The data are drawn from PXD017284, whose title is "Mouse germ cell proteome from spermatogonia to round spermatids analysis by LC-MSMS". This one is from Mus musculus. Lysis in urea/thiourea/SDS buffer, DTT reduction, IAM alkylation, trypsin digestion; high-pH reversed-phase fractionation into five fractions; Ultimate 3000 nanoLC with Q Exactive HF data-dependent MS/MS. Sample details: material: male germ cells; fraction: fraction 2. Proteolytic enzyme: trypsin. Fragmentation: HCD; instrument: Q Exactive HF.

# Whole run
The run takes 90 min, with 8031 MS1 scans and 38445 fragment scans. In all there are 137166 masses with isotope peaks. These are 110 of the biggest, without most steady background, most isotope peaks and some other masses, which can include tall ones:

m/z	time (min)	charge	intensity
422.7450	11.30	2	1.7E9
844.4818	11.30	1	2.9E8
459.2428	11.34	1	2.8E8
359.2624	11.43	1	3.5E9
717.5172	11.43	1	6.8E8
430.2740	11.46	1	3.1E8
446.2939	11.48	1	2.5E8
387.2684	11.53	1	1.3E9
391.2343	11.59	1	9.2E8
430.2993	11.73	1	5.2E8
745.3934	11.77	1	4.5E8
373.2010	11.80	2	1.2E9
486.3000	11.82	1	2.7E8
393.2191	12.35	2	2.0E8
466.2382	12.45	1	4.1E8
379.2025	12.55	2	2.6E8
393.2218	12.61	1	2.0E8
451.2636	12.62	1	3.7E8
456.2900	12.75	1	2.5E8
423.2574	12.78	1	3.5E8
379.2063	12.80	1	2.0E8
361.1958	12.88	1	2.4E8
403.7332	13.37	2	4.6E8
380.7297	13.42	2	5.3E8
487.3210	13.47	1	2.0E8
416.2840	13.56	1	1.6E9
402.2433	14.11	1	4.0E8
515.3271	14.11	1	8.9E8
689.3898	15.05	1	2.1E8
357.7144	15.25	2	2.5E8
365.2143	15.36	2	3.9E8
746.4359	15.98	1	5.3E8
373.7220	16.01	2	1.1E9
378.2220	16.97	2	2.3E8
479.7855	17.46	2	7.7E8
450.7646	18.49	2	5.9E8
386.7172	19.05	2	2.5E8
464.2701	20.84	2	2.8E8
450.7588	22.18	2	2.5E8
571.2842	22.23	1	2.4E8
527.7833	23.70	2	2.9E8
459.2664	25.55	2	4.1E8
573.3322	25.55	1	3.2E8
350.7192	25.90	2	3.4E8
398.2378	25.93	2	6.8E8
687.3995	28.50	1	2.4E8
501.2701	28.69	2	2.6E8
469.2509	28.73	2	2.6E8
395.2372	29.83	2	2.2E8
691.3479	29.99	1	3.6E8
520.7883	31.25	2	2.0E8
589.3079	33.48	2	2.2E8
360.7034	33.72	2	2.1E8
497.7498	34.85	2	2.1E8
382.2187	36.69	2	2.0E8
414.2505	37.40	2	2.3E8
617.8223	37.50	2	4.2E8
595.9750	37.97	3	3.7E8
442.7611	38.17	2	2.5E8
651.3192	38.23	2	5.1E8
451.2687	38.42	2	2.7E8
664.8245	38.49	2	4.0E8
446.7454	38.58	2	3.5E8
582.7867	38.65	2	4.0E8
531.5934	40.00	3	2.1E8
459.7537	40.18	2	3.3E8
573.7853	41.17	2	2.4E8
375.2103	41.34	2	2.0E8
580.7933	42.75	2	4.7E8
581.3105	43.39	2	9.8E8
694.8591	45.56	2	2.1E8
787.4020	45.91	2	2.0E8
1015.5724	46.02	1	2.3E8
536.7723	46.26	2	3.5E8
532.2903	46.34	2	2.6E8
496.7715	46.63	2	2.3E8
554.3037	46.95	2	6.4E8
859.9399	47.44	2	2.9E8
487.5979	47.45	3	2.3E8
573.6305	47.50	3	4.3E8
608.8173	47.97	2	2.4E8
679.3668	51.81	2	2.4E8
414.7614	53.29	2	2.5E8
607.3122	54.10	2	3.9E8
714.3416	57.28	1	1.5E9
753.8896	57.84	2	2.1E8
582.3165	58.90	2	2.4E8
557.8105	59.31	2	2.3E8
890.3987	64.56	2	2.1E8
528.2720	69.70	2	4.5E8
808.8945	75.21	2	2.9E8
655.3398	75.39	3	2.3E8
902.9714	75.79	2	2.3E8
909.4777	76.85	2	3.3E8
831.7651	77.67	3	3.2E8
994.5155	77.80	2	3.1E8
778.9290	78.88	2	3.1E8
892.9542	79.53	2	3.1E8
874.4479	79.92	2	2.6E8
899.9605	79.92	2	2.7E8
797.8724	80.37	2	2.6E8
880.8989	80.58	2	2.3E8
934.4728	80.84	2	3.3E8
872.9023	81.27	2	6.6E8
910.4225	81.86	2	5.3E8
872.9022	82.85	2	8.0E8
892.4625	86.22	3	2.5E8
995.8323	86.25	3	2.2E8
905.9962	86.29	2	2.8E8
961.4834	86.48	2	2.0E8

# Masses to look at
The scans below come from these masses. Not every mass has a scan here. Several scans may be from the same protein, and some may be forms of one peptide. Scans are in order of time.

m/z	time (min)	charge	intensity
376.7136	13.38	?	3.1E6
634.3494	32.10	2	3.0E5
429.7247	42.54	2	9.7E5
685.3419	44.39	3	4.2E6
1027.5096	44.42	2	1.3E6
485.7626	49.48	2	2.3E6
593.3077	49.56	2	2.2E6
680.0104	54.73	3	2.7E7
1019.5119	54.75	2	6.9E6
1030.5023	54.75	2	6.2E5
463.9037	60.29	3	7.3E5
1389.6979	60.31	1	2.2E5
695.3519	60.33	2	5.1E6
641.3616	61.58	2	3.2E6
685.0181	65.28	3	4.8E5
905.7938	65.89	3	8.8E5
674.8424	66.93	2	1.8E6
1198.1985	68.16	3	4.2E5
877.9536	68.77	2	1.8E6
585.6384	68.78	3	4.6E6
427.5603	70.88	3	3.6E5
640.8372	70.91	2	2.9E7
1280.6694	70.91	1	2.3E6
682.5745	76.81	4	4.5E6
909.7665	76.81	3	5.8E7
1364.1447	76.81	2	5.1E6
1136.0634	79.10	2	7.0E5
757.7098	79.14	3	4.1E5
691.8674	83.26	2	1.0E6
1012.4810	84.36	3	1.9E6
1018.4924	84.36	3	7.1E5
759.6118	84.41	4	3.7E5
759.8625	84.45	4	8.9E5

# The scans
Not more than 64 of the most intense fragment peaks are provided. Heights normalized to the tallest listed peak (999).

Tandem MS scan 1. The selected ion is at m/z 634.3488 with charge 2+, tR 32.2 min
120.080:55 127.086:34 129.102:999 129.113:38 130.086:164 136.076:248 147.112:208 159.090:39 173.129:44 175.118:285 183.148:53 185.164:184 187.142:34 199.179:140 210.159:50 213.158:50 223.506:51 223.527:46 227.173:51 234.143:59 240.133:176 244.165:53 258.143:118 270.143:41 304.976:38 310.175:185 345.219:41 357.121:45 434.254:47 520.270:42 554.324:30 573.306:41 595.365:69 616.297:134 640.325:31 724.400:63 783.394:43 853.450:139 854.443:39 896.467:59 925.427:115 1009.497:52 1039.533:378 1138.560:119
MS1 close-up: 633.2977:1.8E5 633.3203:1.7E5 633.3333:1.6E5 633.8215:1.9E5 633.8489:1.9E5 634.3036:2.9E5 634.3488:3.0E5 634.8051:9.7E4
Peak identities: y1 +R 175.118 | y3 +VA 345.219 | y5 +HL 595.365 | y6 +E 724.400 | y7 +E 853.450 | y8 +W 1039.533 | y8^2 520.270 | b2-18 210.159 | imm. R 129.113 | imm. W 159.090
Likeliest peptide: KVWEEHLVAR picked at isotope +1 (99%)

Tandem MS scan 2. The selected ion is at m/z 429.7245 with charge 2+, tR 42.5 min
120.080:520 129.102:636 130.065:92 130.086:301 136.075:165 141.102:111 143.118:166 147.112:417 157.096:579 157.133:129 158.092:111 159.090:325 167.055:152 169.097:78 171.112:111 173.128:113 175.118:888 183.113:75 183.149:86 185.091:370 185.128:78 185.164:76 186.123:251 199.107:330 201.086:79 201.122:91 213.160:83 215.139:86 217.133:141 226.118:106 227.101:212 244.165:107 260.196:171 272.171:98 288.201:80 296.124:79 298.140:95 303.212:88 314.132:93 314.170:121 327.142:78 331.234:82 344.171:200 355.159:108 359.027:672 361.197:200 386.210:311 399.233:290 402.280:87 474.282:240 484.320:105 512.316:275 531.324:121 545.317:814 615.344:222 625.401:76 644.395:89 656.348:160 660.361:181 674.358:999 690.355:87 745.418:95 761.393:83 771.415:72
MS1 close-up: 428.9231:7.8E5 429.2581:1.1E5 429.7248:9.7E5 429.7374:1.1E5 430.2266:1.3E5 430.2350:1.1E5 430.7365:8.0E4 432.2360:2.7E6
Peak identities: y1 +R 175.118 | y2 +W 361.197 | y3 +L 474.282 | y4 +A 545.317 | y5 +E 674.358 | y6 +P 771.415 | y6^2 386.210 | b2 +SP 185.091 | b3 +E 314.132 | y1-17 158.092 | y2-17 344.171 | y5-18 656.348 | b3-18 296.124 | a2 157.096 | internal AL-28 157.133 | internal AL 185.128 | internal PE-28 199.107 | internal EA 201.086 | internal PE 227.101 | internal PEA 298.140 | internal EAL 314.170 | imm. W 159.090
Likeliest peptide: SPEALWR (99%)

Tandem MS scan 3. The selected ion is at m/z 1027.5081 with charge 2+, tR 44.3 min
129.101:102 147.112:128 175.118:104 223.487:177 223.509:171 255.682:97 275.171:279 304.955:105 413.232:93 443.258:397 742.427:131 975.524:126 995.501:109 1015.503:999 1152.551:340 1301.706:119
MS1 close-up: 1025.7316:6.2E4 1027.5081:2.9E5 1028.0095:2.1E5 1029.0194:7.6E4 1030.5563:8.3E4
Peak identities: y1 +K 147.112 | y3 +GA 275.171 | y5 +PA 443.258 | y11 1015.503 | y12 +H 1152.551 | b4 413.232 | y1-18 129.101 | b9-64 975.524
Likeliest peptide: LGELTM(ox)QLHPVSDSSPAGAK (90%)

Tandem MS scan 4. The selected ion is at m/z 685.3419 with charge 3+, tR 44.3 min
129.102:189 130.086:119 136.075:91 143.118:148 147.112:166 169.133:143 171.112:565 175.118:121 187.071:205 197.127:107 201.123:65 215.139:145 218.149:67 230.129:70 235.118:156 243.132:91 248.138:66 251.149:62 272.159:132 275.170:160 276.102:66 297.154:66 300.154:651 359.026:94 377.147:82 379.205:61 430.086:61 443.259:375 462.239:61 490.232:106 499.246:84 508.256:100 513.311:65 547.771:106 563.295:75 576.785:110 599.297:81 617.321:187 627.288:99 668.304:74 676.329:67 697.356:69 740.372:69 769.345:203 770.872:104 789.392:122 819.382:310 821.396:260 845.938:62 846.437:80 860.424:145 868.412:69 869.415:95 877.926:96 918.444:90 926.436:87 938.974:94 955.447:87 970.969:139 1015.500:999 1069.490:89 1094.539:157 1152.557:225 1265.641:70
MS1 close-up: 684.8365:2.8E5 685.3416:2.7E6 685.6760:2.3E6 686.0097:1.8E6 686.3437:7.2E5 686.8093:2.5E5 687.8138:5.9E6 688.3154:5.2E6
The same neutral mass as scan 3, at another charge and at about the same time. The peaks in common include scan 3's y1, y3, y5, y11 and y12.
Peak identities: y1 +K 147.112 | y2 +A 218.149 | y3 +G 275.170 | y5 +PA 443.259 | y7 +SS 617.321 | y9 +SD 819.382 | y10 +V 918.444 | y11 +P 1015.500 | y11^2 508.256 | y12 +H 1152.557 | y12^2 576.785 | y13 +L 1265.641 | y14^2 +Q 697.356 | y15^2 +M(ox) 770.872 | y16^2 +T 821.396 | y19^2 +GEL 970.969 | b2 +LG 171.112 | b3 +E 300.154 | y1-18 129.102 | y1-17 130.086 | y2-17 201.123 | y11-18^2 499.246 | y16-64^2 789.392 | y17-17^2 869.415 | y19-64^2 938.974 | a2 143.118 | a3 272.159 | internal PV-28 169.133 | internal GE 187.071 | internal PV 197.127 | internal LT 215.139 | internal HP 235.118 | internal EL 243.132 | internal LH 251.149 | internal M(ox)Q 276.102 | internal PAGA 297.154 | internal TM(ox)Q 377.147 | internal QLH 379.205 | internal LTM(ox)Q 490.232
Likeliest peptide: LGELTM(ox)QLHPVSDSSPAGAK (99%)

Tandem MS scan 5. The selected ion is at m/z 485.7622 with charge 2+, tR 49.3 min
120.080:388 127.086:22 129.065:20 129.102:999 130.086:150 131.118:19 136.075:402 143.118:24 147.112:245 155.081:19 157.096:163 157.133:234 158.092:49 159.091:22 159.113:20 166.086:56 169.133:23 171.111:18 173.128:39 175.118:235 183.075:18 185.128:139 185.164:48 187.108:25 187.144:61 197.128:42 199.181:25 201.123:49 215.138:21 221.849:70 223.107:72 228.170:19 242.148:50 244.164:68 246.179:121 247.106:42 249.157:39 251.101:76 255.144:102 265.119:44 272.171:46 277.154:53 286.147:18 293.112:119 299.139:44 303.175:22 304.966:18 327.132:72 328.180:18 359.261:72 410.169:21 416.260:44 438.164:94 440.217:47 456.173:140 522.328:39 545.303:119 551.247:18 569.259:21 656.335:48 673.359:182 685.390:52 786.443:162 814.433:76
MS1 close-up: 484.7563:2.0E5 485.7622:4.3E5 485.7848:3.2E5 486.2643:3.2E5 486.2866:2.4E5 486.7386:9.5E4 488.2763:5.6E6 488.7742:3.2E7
Peak identities: y1 +K 147.112 | y2 +V 246.179 | y3 +L 359.261 | y4 +Y 522.328 | y5 +Y 685.390 | y6 +E 814.433 | b2 +GV 157.096 | y1-17 130.086 | y2-18 228.170 | a2 129.102 | internal EYY-18 438.164 | internal YYL 440.217 | internal EYY 456.173 | internal EYYL 569.259 | imm. Y 136.075
Likeliest peptide: GVEYYLVK (99%)
Likely also present: ALLQELQR (2+), giving y1 175.118 | b2 185.128 | y2 303.175 | y3 416.260 | y4 545.303 | y5 673.359 | y6 786.443

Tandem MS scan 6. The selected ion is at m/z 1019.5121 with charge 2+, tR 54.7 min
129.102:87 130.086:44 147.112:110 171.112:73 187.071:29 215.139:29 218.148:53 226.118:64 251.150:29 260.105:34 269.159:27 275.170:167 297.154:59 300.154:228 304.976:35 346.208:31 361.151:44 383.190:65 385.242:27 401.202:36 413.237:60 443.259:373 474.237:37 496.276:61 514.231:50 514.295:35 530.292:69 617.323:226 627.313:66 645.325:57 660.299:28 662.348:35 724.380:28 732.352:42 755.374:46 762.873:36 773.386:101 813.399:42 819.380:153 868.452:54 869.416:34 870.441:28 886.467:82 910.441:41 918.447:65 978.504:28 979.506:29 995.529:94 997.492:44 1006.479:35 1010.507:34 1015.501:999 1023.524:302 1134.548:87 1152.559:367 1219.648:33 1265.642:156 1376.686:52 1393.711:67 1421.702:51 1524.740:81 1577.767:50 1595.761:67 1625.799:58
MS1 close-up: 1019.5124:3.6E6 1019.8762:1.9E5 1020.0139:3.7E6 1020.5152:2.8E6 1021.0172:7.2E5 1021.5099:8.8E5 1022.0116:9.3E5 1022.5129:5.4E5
Relative to scan 3, the neutral mass is about 15.99 Da lighter. Shared peaks include scan 3's b4, y1, y3, y5, y11 and y12.
Peak identities: y1 +K 147.112 | y2 +A 218.148 | y3 +G 275.170 | y4 +A 346.208 | y5 +P 443.259 | y6 +S 530.292 | y7 +S 617.323 | y8 +D 732.352 | y9 +S 819.380 | y10 +V 918.447 | y11 +P 1015.501 | y12 +H 1152.559 | y13 +L 1265.642 | y14 +Q 1393.711 | y15 +M 1524.740 | y15^2 762.873 | y16 +T 1625.799 | y16^2 813.399 | b2 +LG 171.112 | b3 +E 300.154 | b4 +L 413.237 | b6 +TM 645.325 | b7 +Q 773.386 | b8 +L 886.467 | b9 +H 1023.524 | b11 +PV 1219.648 | b13 +SD 1421.702 | b15 +SS 1595.761 | y1-18 129.102 | y1-17 130.086 | y11-18 997.492 | y12-18 1134.548 | y14-17 1376.686 | b5-18 496.276 | b6-18 627.313 | b7-18 755.374 | b8-18 868.452 | b15-18 1577.767 | a4 385.242 | a9 995.529 | p-18^2 1010.507 | internal GE 187.071 | internal LT 215.139 | internal PAG 226.118 | internal LH 251.150 | internal MQ 260.105 | internal PAGA 297.154 | internal TMQ 361.151 | internal GELT 401.202 | internal LTMQ 474.237
Likeliest peptide: LGELTMQLHPVSDSSPAGAK (99%)

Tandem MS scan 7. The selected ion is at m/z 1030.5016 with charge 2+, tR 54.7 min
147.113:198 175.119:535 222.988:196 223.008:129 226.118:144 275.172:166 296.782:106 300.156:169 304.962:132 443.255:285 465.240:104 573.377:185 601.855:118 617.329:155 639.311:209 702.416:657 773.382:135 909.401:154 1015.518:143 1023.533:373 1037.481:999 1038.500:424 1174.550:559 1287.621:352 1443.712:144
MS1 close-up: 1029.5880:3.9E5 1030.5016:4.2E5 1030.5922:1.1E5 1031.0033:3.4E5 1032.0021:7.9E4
Peak identities: y1 +K 147.113 | y3 +GA 275.172 | y5 +PA 443.255 | y7 +SS 617.329 | y11 1037.481 | y12 +H 1174.550 | y13 +L 1287.621 | b3 +LGE 300.156 | b7 773.382 | b9 +LH 1023.533 | b13 1443.712 | internal PAG 226.118
Likeliest peptide: LGELTMQLHPVSDSSPAGAK, carrying a sodium ion in place of a proton (+21.982 Da) at an undetermined site (40%); alternatively something unlisted (60%)

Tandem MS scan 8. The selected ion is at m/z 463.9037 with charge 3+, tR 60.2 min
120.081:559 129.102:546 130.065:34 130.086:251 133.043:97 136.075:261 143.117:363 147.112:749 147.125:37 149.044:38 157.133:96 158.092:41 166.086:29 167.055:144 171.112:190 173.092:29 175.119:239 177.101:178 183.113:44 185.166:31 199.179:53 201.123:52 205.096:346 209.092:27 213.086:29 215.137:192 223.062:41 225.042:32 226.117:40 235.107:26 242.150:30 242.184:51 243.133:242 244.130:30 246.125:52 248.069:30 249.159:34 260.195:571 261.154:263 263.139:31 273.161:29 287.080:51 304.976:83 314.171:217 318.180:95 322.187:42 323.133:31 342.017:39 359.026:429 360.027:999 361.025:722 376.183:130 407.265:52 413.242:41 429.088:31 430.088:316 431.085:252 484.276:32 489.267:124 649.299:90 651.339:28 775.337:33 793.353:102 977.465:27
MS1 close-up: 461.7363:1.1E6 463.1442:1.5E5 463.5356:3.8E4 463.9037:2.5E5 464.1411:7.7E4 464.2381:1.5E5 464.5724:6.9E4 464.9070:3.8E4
Peak identities: y1 +K 147.112 | y2 +N 261.154 | y3 +N(deam) 376.183 | y4 +L 489.267 | y5 +C(cam) 649.299 | y7 +GS 793.353 | y9 +AL 977.465 | b2 +AV 171.112 | b4 +LE 413.242 | b5 +A 484.276 | y1-18 129.102 | y1-17 130.086 | y2-17 244.130 | y7-18 775.337 | a2 143.117 | internal ALG 242.150 | internal LEA 314.171 | imm. C(cam) 133.043
Likeliest peptide: AVLEALGSC(cam)LN(deam)NK (90%); alternatively AVLEALGSC(cam)LNN(deam)K (10%)

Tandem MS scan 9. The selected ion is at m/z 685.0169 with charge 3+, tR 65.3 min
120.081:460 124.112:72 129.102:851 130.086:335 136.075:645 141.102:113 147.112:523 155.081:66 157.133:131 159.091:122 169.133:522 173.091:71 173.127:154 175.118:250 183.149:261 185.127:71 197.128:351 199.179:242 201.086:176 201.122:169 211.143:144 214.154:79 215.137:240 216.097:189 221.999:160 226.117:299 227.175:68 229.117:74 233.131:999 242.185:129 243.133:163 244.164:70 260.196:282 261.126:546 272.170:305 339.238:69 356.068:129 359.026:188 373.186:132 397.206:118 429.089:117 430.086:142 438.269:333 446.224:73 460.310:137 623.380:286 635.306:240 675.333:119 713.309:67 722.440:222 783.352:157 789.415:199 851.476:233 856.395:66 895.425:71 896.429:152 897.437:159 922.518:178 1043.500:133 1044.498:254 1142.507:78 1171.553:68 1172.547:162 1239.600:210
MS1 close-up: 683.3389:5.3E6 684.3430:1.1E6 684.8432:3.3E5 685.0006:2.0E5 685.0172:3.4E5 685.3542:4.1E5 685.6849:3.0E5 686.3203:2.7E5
Peak identities: y1 +K 147.112 | y2 +I 260.196 | y4 +SI 460.310 | y5 +Y 623.380 | y6 +V 722.440 | y7 +E 851.476 | y8 +A 922.518 | y11 +DSD 1239.600 | y14^2 +PLK 789.415 | b2 +M(ox)L 261.126 | b16^2 897.437 | y1-18 129.102 | y1-17 130.086 | y2-18 242.185 | b2-64 197.128 | a2 233.131 | internal PLK 339.238 | imm. Y 136.075
Likeliest peptide: M(ox)LSQPLKDSDAEVYSIIK (99%)

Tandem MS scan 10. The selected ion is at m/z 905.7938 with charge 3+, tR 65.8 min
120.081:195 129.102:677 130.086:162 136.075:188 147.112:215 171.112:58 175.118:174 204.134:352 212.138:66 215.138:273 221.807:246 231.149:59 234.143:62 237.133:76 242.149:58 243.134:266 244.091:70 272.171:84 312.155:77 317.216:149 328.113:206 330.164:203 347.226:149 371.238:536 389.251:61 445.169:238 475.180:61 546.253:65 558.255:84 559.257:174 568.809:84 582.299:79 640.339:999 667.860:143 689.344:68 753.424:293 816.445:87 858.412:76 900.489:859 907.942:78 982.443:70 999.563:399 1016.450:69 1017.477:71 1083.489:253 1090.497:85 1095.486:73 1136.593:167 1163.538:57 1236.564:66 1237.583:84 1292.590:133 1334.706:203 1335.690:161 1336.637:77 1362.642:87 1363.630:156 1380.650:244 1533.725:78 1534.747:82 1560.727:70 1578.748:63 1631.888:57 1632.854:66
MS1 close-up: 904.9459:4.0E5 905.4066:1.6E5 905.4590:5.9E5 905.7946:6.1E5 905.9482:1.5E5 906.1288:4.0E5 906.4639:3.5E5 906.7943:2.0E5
Peak identities: y1 +R 175.118 | y2 +P 272.171 | y3 +V 371.238 | y6 +PGD 640.339 | y7 +I 753.424 | y8 +F 900.489 | y9 +V 999.563 | y10^2 +H 568.809 | y12 +PT 1334.706 | y12^2 667.860 | y15 +PTV 1631.888 | y15^2 816.445 | b2 +LE 243.134 | b3 +S 330.164 | b9 982.443 | b10 +T 1083.489 | b13 +PTV 1380.650 | b15 +PT 1578.748 | b16^2 +H 858.412 | b17^2 +V 907.942 | b3-18 312.155 | b13-18 1362.642 | b15-18 1560.727 | a2 215.138 | internal HV 237.133 | internal PTHVF 582.299 | imm. F 120.081
Likeliest peptide: LESLESADHTPTVPTHVFIPGDVPR picked at isotope +1 (99%)

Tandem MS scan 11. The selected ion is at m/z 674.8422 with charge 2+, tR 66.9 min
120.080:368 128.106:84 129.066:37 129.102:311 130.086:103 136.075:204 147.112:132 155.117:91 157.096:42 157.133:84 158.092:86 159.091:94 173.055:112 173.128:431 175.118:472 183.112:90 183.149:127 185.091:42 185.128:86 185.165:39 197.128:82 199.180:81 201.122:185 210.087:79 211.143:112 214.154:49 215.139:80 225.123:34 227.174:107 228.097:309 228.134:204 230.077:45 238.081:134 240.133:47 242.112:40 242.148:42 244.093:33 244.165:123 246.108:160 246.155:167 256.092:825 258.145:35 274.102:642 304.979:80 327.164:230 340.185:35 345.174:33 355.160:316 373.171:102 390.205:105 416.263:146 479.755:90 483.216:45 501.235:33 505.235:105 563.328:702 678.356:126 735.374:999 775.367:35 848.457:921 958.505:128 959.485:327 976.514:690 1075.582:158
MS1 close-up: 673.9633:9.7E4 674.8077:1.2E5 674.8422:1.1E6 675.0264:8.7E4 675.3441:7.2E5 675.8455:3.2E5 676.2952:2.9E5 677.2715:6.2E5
Peak identities: y1 +R 175.118 | y2 +A 246.155 | y4 +GI 416.263 | y5 +F 563.328 | y6 +D 678.356 | y7 +G 735.374 | y8 +L 848.457 | y9 +Q 976.514 | y10 +V 1075.582 | b2 +DG 173.055 | b3 +T 274.102 | b4 +V 373.171 | b5 +Q 501.235 | y1-17 158.092 | y9-18 958.505 | y9-17 959.485 | y9-18^2 479.755 | b3-18 256.092 | b4-18 355.160 | b5-18 483.216 | a3 246.108 | a4 345.174 | internal IA-28 157.133 | internal TV-28 173.128 | internal TV-18 183.112 | internal IA 185.128 | internal TV 201.122 | internal QL-28 214.154 | internal VQ 228.134 | internal GTV-18 240.133 | internal QL 242.148 | internal GTV 258.145 | imm. F 120.080
Likeliest peptide: DGTVQLGDFGIAR (99%)

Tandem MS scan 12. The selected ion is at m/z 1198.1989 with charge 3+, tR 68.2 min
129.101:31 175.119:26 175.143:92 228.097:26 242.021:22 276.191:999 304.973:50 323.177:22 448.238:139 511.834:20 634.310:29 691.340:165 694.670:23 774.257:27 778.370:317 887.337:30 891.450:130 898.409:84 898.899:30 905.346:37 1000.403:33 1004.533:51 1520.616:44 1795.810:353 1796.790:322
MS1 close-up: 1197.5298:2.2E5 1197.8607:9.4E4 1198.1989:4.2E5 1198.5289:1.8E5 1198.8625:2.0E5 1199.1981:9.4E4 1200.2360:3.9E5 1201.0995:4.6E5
Peak identities: nothing assigned
Likeliest peptide: no confident match

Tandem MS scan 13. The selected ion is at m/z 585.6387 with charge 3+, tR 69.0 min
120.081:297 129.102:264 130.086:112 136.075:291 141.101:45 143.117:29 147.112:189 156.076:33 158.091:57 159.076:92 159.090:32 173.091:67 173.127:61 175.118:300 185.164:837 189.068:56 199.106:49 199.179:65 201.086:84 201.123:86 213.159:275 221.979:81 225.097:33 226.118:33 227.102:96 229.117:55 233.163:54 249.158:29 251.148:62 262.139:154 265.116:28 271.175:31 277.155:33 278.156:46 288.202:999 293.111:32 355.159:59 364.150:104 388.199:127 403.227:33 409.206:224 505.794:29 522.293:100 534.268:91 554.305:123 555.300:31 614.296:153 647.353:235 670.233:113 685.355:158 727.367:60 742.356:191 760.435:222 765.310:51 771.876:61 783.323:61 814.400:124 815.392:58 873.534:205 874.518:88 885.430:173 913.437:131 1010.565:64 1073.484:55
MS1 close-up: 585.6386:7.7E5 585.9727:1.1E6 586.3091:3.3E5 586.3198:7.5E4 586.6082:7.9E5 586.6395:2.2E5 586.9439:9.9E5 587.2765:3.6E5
Peak identities: y1 +R 175.118 | y2 +L 288.202 | y3 +D 403.227 | y4 +M 534.268 | y5 +L 647.353 | y6 +I 760.435 | y8 +HL 1010.565 | y8^2 505.794 | y14^2 771.876 | b2 +IV 213.159 | y1-17 158.091 | y2-17 271.175 | y9-18^2 554.305 | a2 185.164 | internal TG 159.076 | internal VT-28 173.127 | internal VT 201.123 | internal DL 229.117 | internal HL 251.148
Likeliest peptide: IVTGGSDN(deam)HLILMDLR (90%)

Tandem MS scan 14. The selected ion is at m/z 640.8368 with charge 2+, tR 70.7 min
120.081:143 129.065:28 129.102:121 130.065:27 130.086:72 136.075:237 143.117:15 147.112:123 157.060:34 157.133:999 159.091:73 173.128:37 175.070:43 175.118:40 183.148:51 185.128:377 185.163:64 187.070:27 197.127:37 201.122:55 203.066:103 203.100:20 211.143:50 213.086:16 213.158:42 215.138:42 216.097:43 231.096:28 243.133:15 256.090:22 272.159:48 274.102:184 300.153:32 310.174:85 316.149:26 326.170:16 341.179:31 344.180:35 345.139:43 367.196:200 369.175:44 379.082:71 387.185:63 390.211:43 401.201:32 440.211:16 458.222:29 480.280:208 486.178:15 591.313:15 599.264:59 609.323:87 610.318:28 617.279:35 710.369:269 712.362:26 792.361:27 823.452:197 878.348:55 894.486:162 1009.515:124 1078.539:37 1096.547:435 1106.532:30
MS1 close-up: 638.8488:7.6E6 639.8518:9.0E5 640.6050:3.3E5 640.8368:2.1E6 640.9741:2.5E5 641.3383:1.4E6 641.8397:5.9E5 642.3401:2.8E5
Peak identities: y1 +K 147.112 | y2 +Y 310.174 | y3 +G 367.196 | y4 +L 480.280 | y5 +E 609.323 | y6 +T 710.369 | y7 +L 823.452 | y8 +A 894.486 | y9 +D 1009.515 | y10 +S 1096.547 | b2 +AL 185.128 | b3 +S 272.159 | b4 +D 387.185 | b5 +A 458.222 | y1-18 129.102 | y1-17 130.086 | y5-18 591.313 | y10-18 1078.539 | b4-18 369.175 | b5-18 440.211 | a2 157.133 | internal LS-28 173.128 | internal SD-28 175.070 | internal DA 187.070 | internal LT-18 197.127 | internal LS 201.122 | internal SD 203.066 | internal TE-28 203.100 | internal TE-18 213.086 | internal LT 215.138 | internal TE 231.096 | internal EL 243.133 | internal SDA-18 256.090 | internal SDA 274.102 | internal DAL 300.153 | internal LSD 316.149 | internal LTE-18 326.170 | internal LTE 344.180 | internal DALT 401.201 | imm. Y 136.075
Likeliest peptide: ALSDALTELGYK (99%)

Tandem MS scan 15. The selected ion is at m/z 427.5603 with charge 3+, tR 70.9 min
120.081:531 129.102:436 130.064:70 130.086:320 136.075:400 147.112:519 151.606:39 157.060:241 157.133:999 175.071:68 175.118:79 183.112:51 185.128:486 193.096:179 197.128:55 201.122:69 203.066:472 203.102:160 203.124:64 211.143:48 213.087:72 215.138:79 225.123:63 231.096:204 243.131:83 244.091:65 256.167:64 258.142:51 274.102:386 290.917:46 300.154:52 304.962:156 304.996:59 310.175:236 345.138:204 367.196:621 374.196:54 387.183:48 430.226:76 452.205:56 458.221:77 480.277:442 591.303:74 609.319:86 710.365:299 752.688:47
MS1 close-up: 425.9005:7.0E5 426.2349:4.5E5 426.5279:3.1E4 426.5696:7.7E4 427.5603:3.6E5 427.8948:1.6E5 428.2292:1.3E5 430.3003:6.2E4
The same neutral mass as scan 14, at another charge and at about the same time. Recurring here: that scan's b4, b5, y1, y2, y3, y4, y5 and y6.
Peak identities: y1 +K 147.112 | y2 +Y 310.175 | y3 +G 367.196 | y4 +L 480.277 | y5 +E 609.319 | y6 +T 710.365 | b2 +AL 185.128 | b4 +SD 387.183 | b5 +A 458.221 | y1-18 129.102 | y1-17 130.086 | y5-18 591.303 | a2 157.133 | a5 430.226 | internal SD-28 175.071 | internal LS-18 183.112 | internal LT-18 197.128 | internal LS 201.122 | internal SD 203.066 | internal TE-28 203.102 | internal TE-18 213.087 | internal LT 215.138 | internal EL-18 225.123 | internal TE 231.096 | internal EL 243.131 | internal SDA 274.102 | internal DAL 300.154 | imm. Y 136.075
Likeliest peptide: ALSDALTELGYK (99%)

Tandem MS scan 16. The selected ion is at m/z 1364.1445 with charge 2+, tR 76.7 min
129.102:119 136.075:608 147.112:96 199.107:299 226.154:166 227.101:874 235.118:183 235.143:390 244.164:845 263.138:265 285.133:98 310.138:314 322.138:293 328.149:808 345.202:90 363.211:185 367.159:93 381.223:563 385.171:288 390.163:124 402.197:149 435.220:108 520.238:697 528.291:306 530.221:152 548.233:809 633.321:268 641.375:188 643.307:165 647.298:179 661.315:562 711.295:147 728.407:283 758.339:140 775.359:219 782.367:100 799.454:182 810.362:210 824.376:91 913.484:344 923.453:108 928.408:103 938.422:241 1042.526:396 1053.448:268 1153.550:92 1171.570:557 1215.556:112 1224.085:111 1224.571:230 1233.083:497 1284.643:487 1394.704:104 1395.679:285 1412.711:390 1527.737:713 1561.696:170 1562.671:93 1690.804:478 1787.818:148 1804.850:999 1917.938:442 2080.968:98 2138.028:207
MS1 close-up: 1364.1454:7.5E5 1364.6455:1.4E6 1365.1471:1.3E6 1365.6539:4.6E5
Peak identities: y1 +K 147.112 | y2 +P 244.164 | y3 +H 381.223 | y4 +F 528.291 | y5 +L 641.375 | y6 +S 728.407 | y8 +NA 913.484 | y9 +E 1042.526 | y10 +E 1171.570 | y11 +L 1284.643 | y12 +Q 1412.711 | y13 +D 1527.737 | y14 +Y 1690.804 | y15 +N 1804.850 | y16 +I 1917.938 | y18 +GY 2138.028 | y21^2 +PET 1233.083 | b2 +VY 263.138 | b6 647.298 | b7 +Y 810.362 | b8 +I 923.453 | y1-18 129.102 | y2-18 226.154 | y3-18 363.211 | y10-18 1153.550 | y12-18 1394.704 | y12-17 1395.679 | y15-17 1787.818 | y21-18^2 1224.085 | y21-17^2 1224.571 | a2 235.143 | a7 782.367 | internal PE-28 199.107 | internal PE 227.101 | internal HP 235.118 | internal FH 285.133 | internal PET-18 310.138 | internal TGY 322.138 | internal PET 328.149 | internal PETG 385.171 | internal YPE 390.163 | internal TGYI 435.220 | internal YDQL 520.238 | internal PETGY 548.233 | internal PETGYI 661.315 | imm. Y 136.075
Likeliest peptide: VYPETGYINYDQLEENASLFHPK (99%)

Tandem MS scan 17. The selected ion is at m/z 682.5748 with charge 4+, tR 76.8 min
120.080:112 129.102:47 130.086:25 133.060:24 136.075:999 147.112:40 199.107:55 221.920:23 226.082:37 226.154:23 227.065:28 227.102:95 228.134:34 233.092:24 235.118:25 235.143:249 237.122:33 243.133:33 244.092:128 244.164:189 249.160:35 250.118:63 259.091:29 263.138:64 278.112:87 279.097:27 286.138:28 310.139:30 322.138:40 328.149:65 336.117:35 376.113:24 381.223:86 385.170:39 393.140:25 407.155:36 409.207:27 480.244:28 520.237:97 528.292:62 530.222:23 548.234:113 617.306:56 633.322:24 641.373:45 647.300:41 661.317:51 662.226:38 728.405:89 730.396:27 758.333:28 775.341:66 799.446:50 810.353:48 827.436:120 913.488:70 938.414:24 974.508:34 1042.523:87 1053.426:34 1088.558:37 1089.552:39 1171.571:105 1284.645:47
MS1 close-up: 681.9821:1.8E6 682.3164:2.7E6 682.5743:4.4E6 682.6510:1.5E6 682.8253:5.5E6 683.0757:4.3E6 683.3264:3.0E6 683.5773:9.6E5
Same neutral mass as scan 16, in a different charge state and at about the same time. The peaks in common include scan 16's y3, y4, y5, y6, y8, y9, y10 and y11.
Peak identities: y1 +K 147.112 | y2 +P 244.164 | y3 +H 381.223 | y4 +F 528.292 | y5 +L 641.373 | y6 +S 728.405 | y7 +A 799.446 | y8 +N 913.488 | y9 +E 1042.523 | y10 +E 1171.571 | y11 +L 1284.645 | b2 +VY 263.138 | b6 647.300 | b7 +Y 810.353 | y1-18 129.102 | y1-17 130.086 | y2-18 226.154 | a2 235.143 | internal PE-28 199.107 | internal PE 227.102 | internal IN 228.134 | internal HP 235.118 | internal LE 243.133 | internal DQ 244.092 | internal NY-28 250.118 | internal EE 259.091 | internal NY 278.112 | internal YD 279.097 | internal PET-18 310.139 | internal TGY 322.138 | internal PET 328.149 | internal PETG 385.170 | internal NYD 393.140 | internal YDQ 407.155 | internal YDQL 520.237 | internal PETGY 548.234 | internal PETGYI 661.317 | imm. F 120.080 | imm. Y 136.075
Likeliest peptide: VYPETGYINYDQLEENASLFHPK (99%)

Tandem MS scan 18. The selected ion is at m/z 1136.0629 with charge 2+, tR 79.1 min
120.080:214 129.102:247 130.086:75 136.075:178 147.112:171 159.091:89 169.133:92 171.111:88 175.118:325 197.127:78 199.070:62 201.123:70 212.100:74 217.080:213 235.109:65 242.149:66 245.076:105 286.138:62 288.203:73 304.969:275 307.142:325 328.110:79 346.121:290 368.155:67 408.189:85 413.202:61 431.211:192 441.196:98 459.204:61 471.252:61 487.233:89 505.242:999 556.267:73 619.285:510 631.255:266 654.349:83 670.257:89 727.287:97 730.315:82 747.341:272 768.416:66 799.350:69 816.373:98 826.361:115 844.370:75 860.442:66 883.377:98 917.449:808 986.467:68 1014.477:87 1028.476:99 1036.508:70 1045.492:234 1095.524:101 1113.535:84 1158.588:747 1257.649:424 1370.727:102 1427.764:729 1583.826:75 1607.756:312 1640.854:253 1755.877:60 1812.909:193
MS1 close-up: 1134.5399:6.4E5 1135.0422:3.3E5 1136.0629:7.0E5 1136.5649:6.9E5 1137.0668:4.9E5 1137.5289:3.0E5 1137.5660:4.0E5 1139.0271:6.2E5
Peak identities: y1 +K 147.112 | y2 +C(cam) 307.142 | y3 +T 408.189 | y4 +P 505.242 | y5 +N 619.285 | y6 +Q 747.341 | y7 +L 860.442 | y8 +G 917.449 | y9 +Q 1045.492 | y10 +L 1158.588 | y11 +V 1257.649 | y12 +L 1370.727 | y13 +G 1427.764 | y15 +GV 1583.826 | y16 +G 1640.854 | y17 +D 1755.877 | y18 +G 1812.909 | b2 +TN(deam) 217.080 | b3 +E 346.121 | b4 +L 459.204 | b6 +GD 631.255 | b9 +GGV 844.370 | b11 +GL 1014.477 | b12 +V 1113.535 | y1-18 129.102 | y1-17 130.086 | y4-18 487.233 | y6-17 730.315 | y9-17 1028.476 | b2-18 199.070 | b3-18 328.110 | b4-18 441.196 | b7-18 670.257 | b8-18 727.287 | b9-18 826.361 | b10-18 883.377 | b12-18 1095.524 | a4 431.211 | a9 816.373 | a11 986.467 | internal LG 171.111 | internal NP 212.100 | internal LQ 242.149 | internal N(deam)E 245.076 | internal LGD 286.138
Likeliest peptide: TN(deam)ELGDGGVGLVLQGLQNPTC(cam)K (98%)

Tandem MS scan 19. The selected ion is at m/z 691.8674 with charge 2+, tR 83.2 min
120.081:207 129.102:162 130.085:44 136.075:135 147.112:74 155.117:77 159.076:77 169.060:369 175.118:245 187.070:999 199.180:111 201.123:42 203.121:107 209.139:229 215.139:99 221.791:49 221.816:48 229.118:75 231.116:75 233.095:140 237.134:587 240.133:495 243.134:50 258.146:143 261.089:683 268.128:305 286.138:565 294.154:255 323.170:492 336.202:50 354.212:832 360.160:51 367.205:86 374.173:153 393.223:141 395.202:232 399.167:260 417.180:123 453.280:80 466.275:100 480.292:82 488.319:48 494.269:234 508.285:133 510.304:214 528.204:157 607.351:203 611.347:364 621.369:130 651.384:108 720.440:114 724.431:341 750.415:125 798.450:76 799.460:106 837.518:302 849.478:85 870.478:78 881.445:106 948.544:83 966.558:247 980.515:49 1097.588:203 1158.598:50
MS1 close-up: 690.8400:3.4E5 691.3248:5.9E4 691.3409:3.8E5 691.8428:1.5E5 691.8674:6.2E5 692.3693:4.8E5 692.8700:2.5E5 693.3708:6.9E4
Peak identities: y3 +HVV 354.212 | y4 +V 453.280 | y5 +G 510.304 | y6 +T 611.347 | y7 +L 724.431 | y8 +L 837.518 | y9 +E 966.558 | y10 +M 1097.588 | b2 +EG 187.070 | b3 +V 286.138 | b4 +M 417.180 | y3-18 336.202 | y9-18 948.544 | b2-18 169.060 | b3-18 268.128 | b4-18 399.167 | a2 159.076 | a3 258.146 | internal VM-28 203.121 | internal VH-28 209.139 | internal LT 215.139 | internal VM 231.116 | internal ME-28 233.095 | internal VH 237.134 | internal EL 243.134 | internal ME 261.089 | internal GVH 294.154 | internal MEL 374.173 | internal GVHV 393.223 | internal TGVH 395.202
Likeliest peptide: EGVMELLTGVHVV (99%)

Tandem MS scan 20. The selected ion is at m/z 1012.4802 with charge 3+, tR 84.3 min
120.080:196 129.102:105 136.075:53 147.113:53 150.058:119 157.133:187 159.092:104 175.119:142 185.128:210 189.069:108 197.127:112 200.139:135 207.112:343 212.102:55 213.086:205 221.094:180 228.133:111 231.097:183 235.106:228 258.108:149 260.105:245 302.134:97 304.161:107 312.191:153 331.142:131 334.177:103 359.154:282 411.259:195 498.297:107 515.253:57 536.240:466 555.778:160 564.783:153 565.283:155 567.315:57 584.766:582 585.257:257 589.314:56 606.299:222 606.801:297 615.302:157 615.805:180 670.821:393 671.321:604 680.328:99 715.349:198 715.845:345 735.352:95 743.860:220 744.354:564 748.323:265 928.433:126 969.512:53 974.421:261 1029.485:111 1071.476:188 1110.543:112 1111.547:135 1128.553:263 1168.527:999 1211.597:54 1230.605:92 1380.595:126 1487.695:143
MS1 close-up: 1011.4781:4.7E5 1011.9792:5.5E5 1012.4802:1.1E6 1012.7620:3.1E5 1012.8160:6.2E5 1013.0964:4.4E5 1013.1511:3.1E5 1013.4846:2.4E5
Peak identities: y1 +R 175.119 | y2 +E 304.161 | y6 748.323 | y8 +PE 974.421 | y9 +P 1071.476 | y9^2 536.240 | y10 +P 1168.527 | y10^2 584.766 | y12 +PD 1380.595 | b2 +NL 228.133 | b9 969.512 | a2 200.139 | internal QMA 331.142
Likeliest peptide: NLQGLLQMAITAGSQEPDPPPEPMSEER (90%)

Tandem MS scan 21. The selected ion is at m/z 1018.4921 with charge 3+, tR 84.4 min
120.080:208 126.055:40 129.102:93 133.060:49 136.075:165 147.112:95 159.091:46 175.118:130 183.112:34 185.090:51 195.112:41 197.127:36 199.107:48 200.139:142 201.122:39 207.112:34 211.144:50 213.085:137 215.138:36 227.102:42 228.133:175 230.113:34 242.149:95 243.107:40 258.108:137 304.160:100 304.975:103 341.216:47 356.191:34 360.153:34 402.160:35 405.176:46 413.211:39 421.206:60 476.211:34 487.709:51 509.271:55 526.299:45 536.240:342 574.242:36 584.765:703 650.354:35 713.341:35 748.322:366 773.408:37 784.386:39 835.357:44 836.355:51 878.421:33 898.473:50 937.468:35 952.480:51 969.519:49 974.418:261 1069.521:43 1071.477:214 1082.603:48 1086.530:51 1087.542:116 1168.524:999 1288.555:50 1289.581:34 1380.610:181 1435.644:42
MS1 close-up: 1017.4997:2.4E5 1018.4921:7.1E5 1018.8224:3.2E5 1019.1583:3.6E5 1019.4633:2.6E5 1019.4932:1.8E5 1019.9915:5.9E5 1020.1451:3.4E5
Peak identities: y1 +R 175.118 | y2 +E 304.160 | y6 748.322 | y8 +PE 974.418 | y8^2 487.709 | y9 +P 1071.477 | y9^2 536.240 | y10 +P 1168.524 | y10^2 584.765 | b2 +NL 228.133 | b3 +Q 356.191 | b4 +G 413.211 | b5 +L 526.299 | b8 +LQM 898.473 | b9 +A 969.519 | b10 +I 1082.603 | b5-17 509.271 | b9-17 952.480 | a2 200.139 | internal DP-28 185.090 | internal PP 195.112 | internal IT-18 197.127 | internal PE-28 199.107 | internal DP 213.085 | internal IT 215.138 | internal PE 227.102 | internal TAG 230.113 | internal LQ 242.149 | internal QE 258.108 | internal GSQE 402.160 | internal PPPE 421.206
Likeliest peptide: NLQGLLQMAITAGSQEP(ox)DPPPEPMSEER picked at isotope +2 (75%); alternatively NLQGLLQM(ox)AITAGSQEPDPPPEPMSEER picked at isotope +2 (15%)

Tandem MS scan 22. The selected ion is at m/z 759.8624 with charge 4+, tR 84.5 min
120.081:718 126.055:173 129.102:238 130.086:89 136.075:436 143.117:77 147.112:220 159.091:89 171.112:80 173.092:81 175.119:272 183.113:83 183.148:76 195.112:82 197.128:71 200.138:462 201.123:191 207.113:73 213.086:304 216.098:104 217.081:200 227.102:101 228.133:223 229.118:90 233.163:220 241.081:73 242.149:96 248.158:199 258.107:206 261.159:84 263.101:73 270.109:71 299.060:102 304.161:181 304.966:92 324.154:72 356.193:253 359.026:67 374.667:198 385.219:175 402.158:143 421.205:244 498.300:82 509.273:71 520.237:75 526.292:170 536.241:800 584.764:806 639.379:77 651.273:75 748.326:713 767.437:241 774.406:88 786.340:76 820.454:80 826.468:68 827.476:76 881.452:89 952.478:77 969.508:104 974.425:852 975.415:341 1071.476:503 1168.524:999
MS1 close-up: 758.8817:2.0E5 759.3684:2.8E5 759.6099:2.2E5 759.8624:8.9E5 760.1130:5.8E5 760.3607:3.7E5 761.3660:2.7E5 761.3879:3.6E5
Peak identities: y1 +R 175.119 | y2 +E 304.161 | y4 +SE 520.237 | y5 +M 651.273 | y6 +P 748.326 | y6^2 374.667 | y8 +PE 974.425 | y9 +P 1071.476 | y9^2 536.241 | y10 +P 1168.524 | y10^2 584.764 | b2 +NL 228.133 | b3 +Q 356.193 | b5 +GL 526.292 | b6 +L 639.379 | b7 +Q 767.437 | b9 +MA 969.508 | b5-17 509.273 | b8-17 881.452 | b9-17 952.478 | a2 200.138 | a5 498.300 | internal GL-28 143.117 | internal GL 171.112 | internal TA 173.092 | internal PP 195.112 | internal PD 213.086 | internal SQ 216.098 | internal SE 217.081 | internal EP 227.102 | internal LQ 242.149 | internal QE 258.107 | internal PPE 324.154 | internal GSQE 402.158 | internal PPPE 421.205
Likeliest peptide: NLQGLLQMAITAGSQEPDPPPEPMSEER picked at isotope +1 (98%)

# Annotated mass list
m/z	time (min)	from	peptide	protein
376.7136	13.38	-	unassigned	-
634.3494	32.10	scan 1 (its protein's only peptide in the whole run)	KVWEEHLVAR picked at isotope +1	Nek1 (rests on one peptide)
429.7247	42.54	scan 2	SPEALWR	Spg11
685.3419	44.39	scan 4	LGELTM(ox)QLHPVSDSSPAGAK	Bacc1
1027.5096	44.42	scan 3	LGELTM(ox)QLHPVSDSSPAGAK	Bacc1
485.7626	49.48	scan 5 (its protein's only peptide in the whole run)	GVEYYLVK	Suv39h2 (rests on one peptide)
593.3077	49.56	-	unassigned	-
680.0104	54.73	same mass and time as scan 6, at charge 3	LGELTMQLHPVSDSSPAGAK	Bacc1
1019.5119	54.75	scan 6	LGELTMQLHPVSDSSPAGAK	Bacc1
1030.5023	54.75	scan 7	LGELTMQLHPVSDSSPAGAK plus a sodium ion in place of a proton (+21.982 Da), site not determined (only a guess)	Bacc1, if the peptide is right
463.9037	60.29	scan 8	AVLEALGSC(cam)LN(deam)NK (site uncertain)	Shmt1
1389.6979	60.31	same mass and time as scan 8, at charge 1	AVLEALGSC(cam)LN(deam)NK (site uncertain)	Shmt1
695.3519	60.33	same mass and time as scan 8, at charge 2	AVLEALGSC(cam)LN(deam)NK (site uncertain)	Shmt1
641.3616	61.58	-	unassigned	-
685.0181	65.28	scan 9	M(ox)LSQPLKDSDAEVYSIIK	Shmt1
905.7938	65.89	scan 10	LESLESADHTPTVPTHVFIPGDVPR picked at isotope +1	Spg11
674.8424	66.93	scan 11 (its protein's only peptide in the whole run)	DGTVQLGDFGIAR	Nek1 (rests on one peptide)
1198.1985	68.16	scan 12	unassigned	-
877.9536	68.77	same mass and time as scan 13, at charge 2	IVTGGSDN(deam)HLILMDLR	Shmt1
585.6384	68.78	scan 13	IVTGGSDN(deam)HLILMDLR	Shmt1
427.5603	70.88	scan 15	ALSDALTELGYK	Shmt1
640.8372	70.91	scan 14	ALSDALTELGYK	Shmt1
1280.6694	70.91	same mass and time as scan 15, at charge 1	ALSDALTELGYK	Shmt1
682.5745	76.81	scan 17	VYPETGYINYDQLEENASLFHPK	Shmt1
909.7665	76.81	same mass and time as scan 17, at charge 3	VYPETGYINYDQLEENASLFHPK	Shmt1
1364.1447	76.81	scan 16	VYPETGYINYDQLEENASLFHPK	Shmt1
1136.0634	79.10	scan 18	TN(deam)ELGDGGVGLVLQGLQNPTC(cam)K	Rnh1
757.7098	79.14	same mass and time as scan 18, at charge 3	TN(deam)ELGDGGVGLVLQGLQNPTC(cam)K	Rnh1
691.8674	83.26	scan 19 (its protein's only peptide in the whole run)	EGVMELLTGVHVV	Pars2 (rests on one peptide)
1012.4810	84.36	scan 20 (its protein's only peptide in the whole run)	NLQGLLQMAITAGSQEPDPPPEPMSEER	Hspbp1 (rests on one peptide)
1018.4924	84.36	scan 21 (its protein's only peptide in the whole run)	NLQGLLQMAITAGSQEP(ox)DPPPEPMSEER picked at isotope +2 (site uncertain)	Hspbp1 (rests on one peptide)
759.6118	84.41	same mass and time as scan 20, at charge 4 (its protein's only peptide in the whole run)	NLQGLLQMAITAGSQEPDPPPEPMSEER	Hspbp1 (rests on one peptide)
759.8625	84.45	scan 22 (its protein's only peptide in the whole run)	NLQGLLQMAITAGSQEPDPPPEPMSEER picked at isotope +1	Hspbp1 (rests on one peptide)

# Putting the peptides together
- Scans 1 and 11: 2 peptides of Serine/threonine-protein kinase Nek1 (Nek1, P51954). These scans cover residues 139-151 and 591-600 of its 1203 residues.
- Scans 2 and 10: 2 peptides of Spatacsin (Spg11, Q3UHA3). These scans cover residues 362-386 and 872-878 of its 2430 residues.
- Scans 8, 9, 13, 14, 15, 16 and 17: 5 peptides of Serine hydroxymethyltransferase, cytosolic (Shmt1, P50431). These scans cover residues 15-32, 54-66, 168-190 and 331-358 of its 478 residues.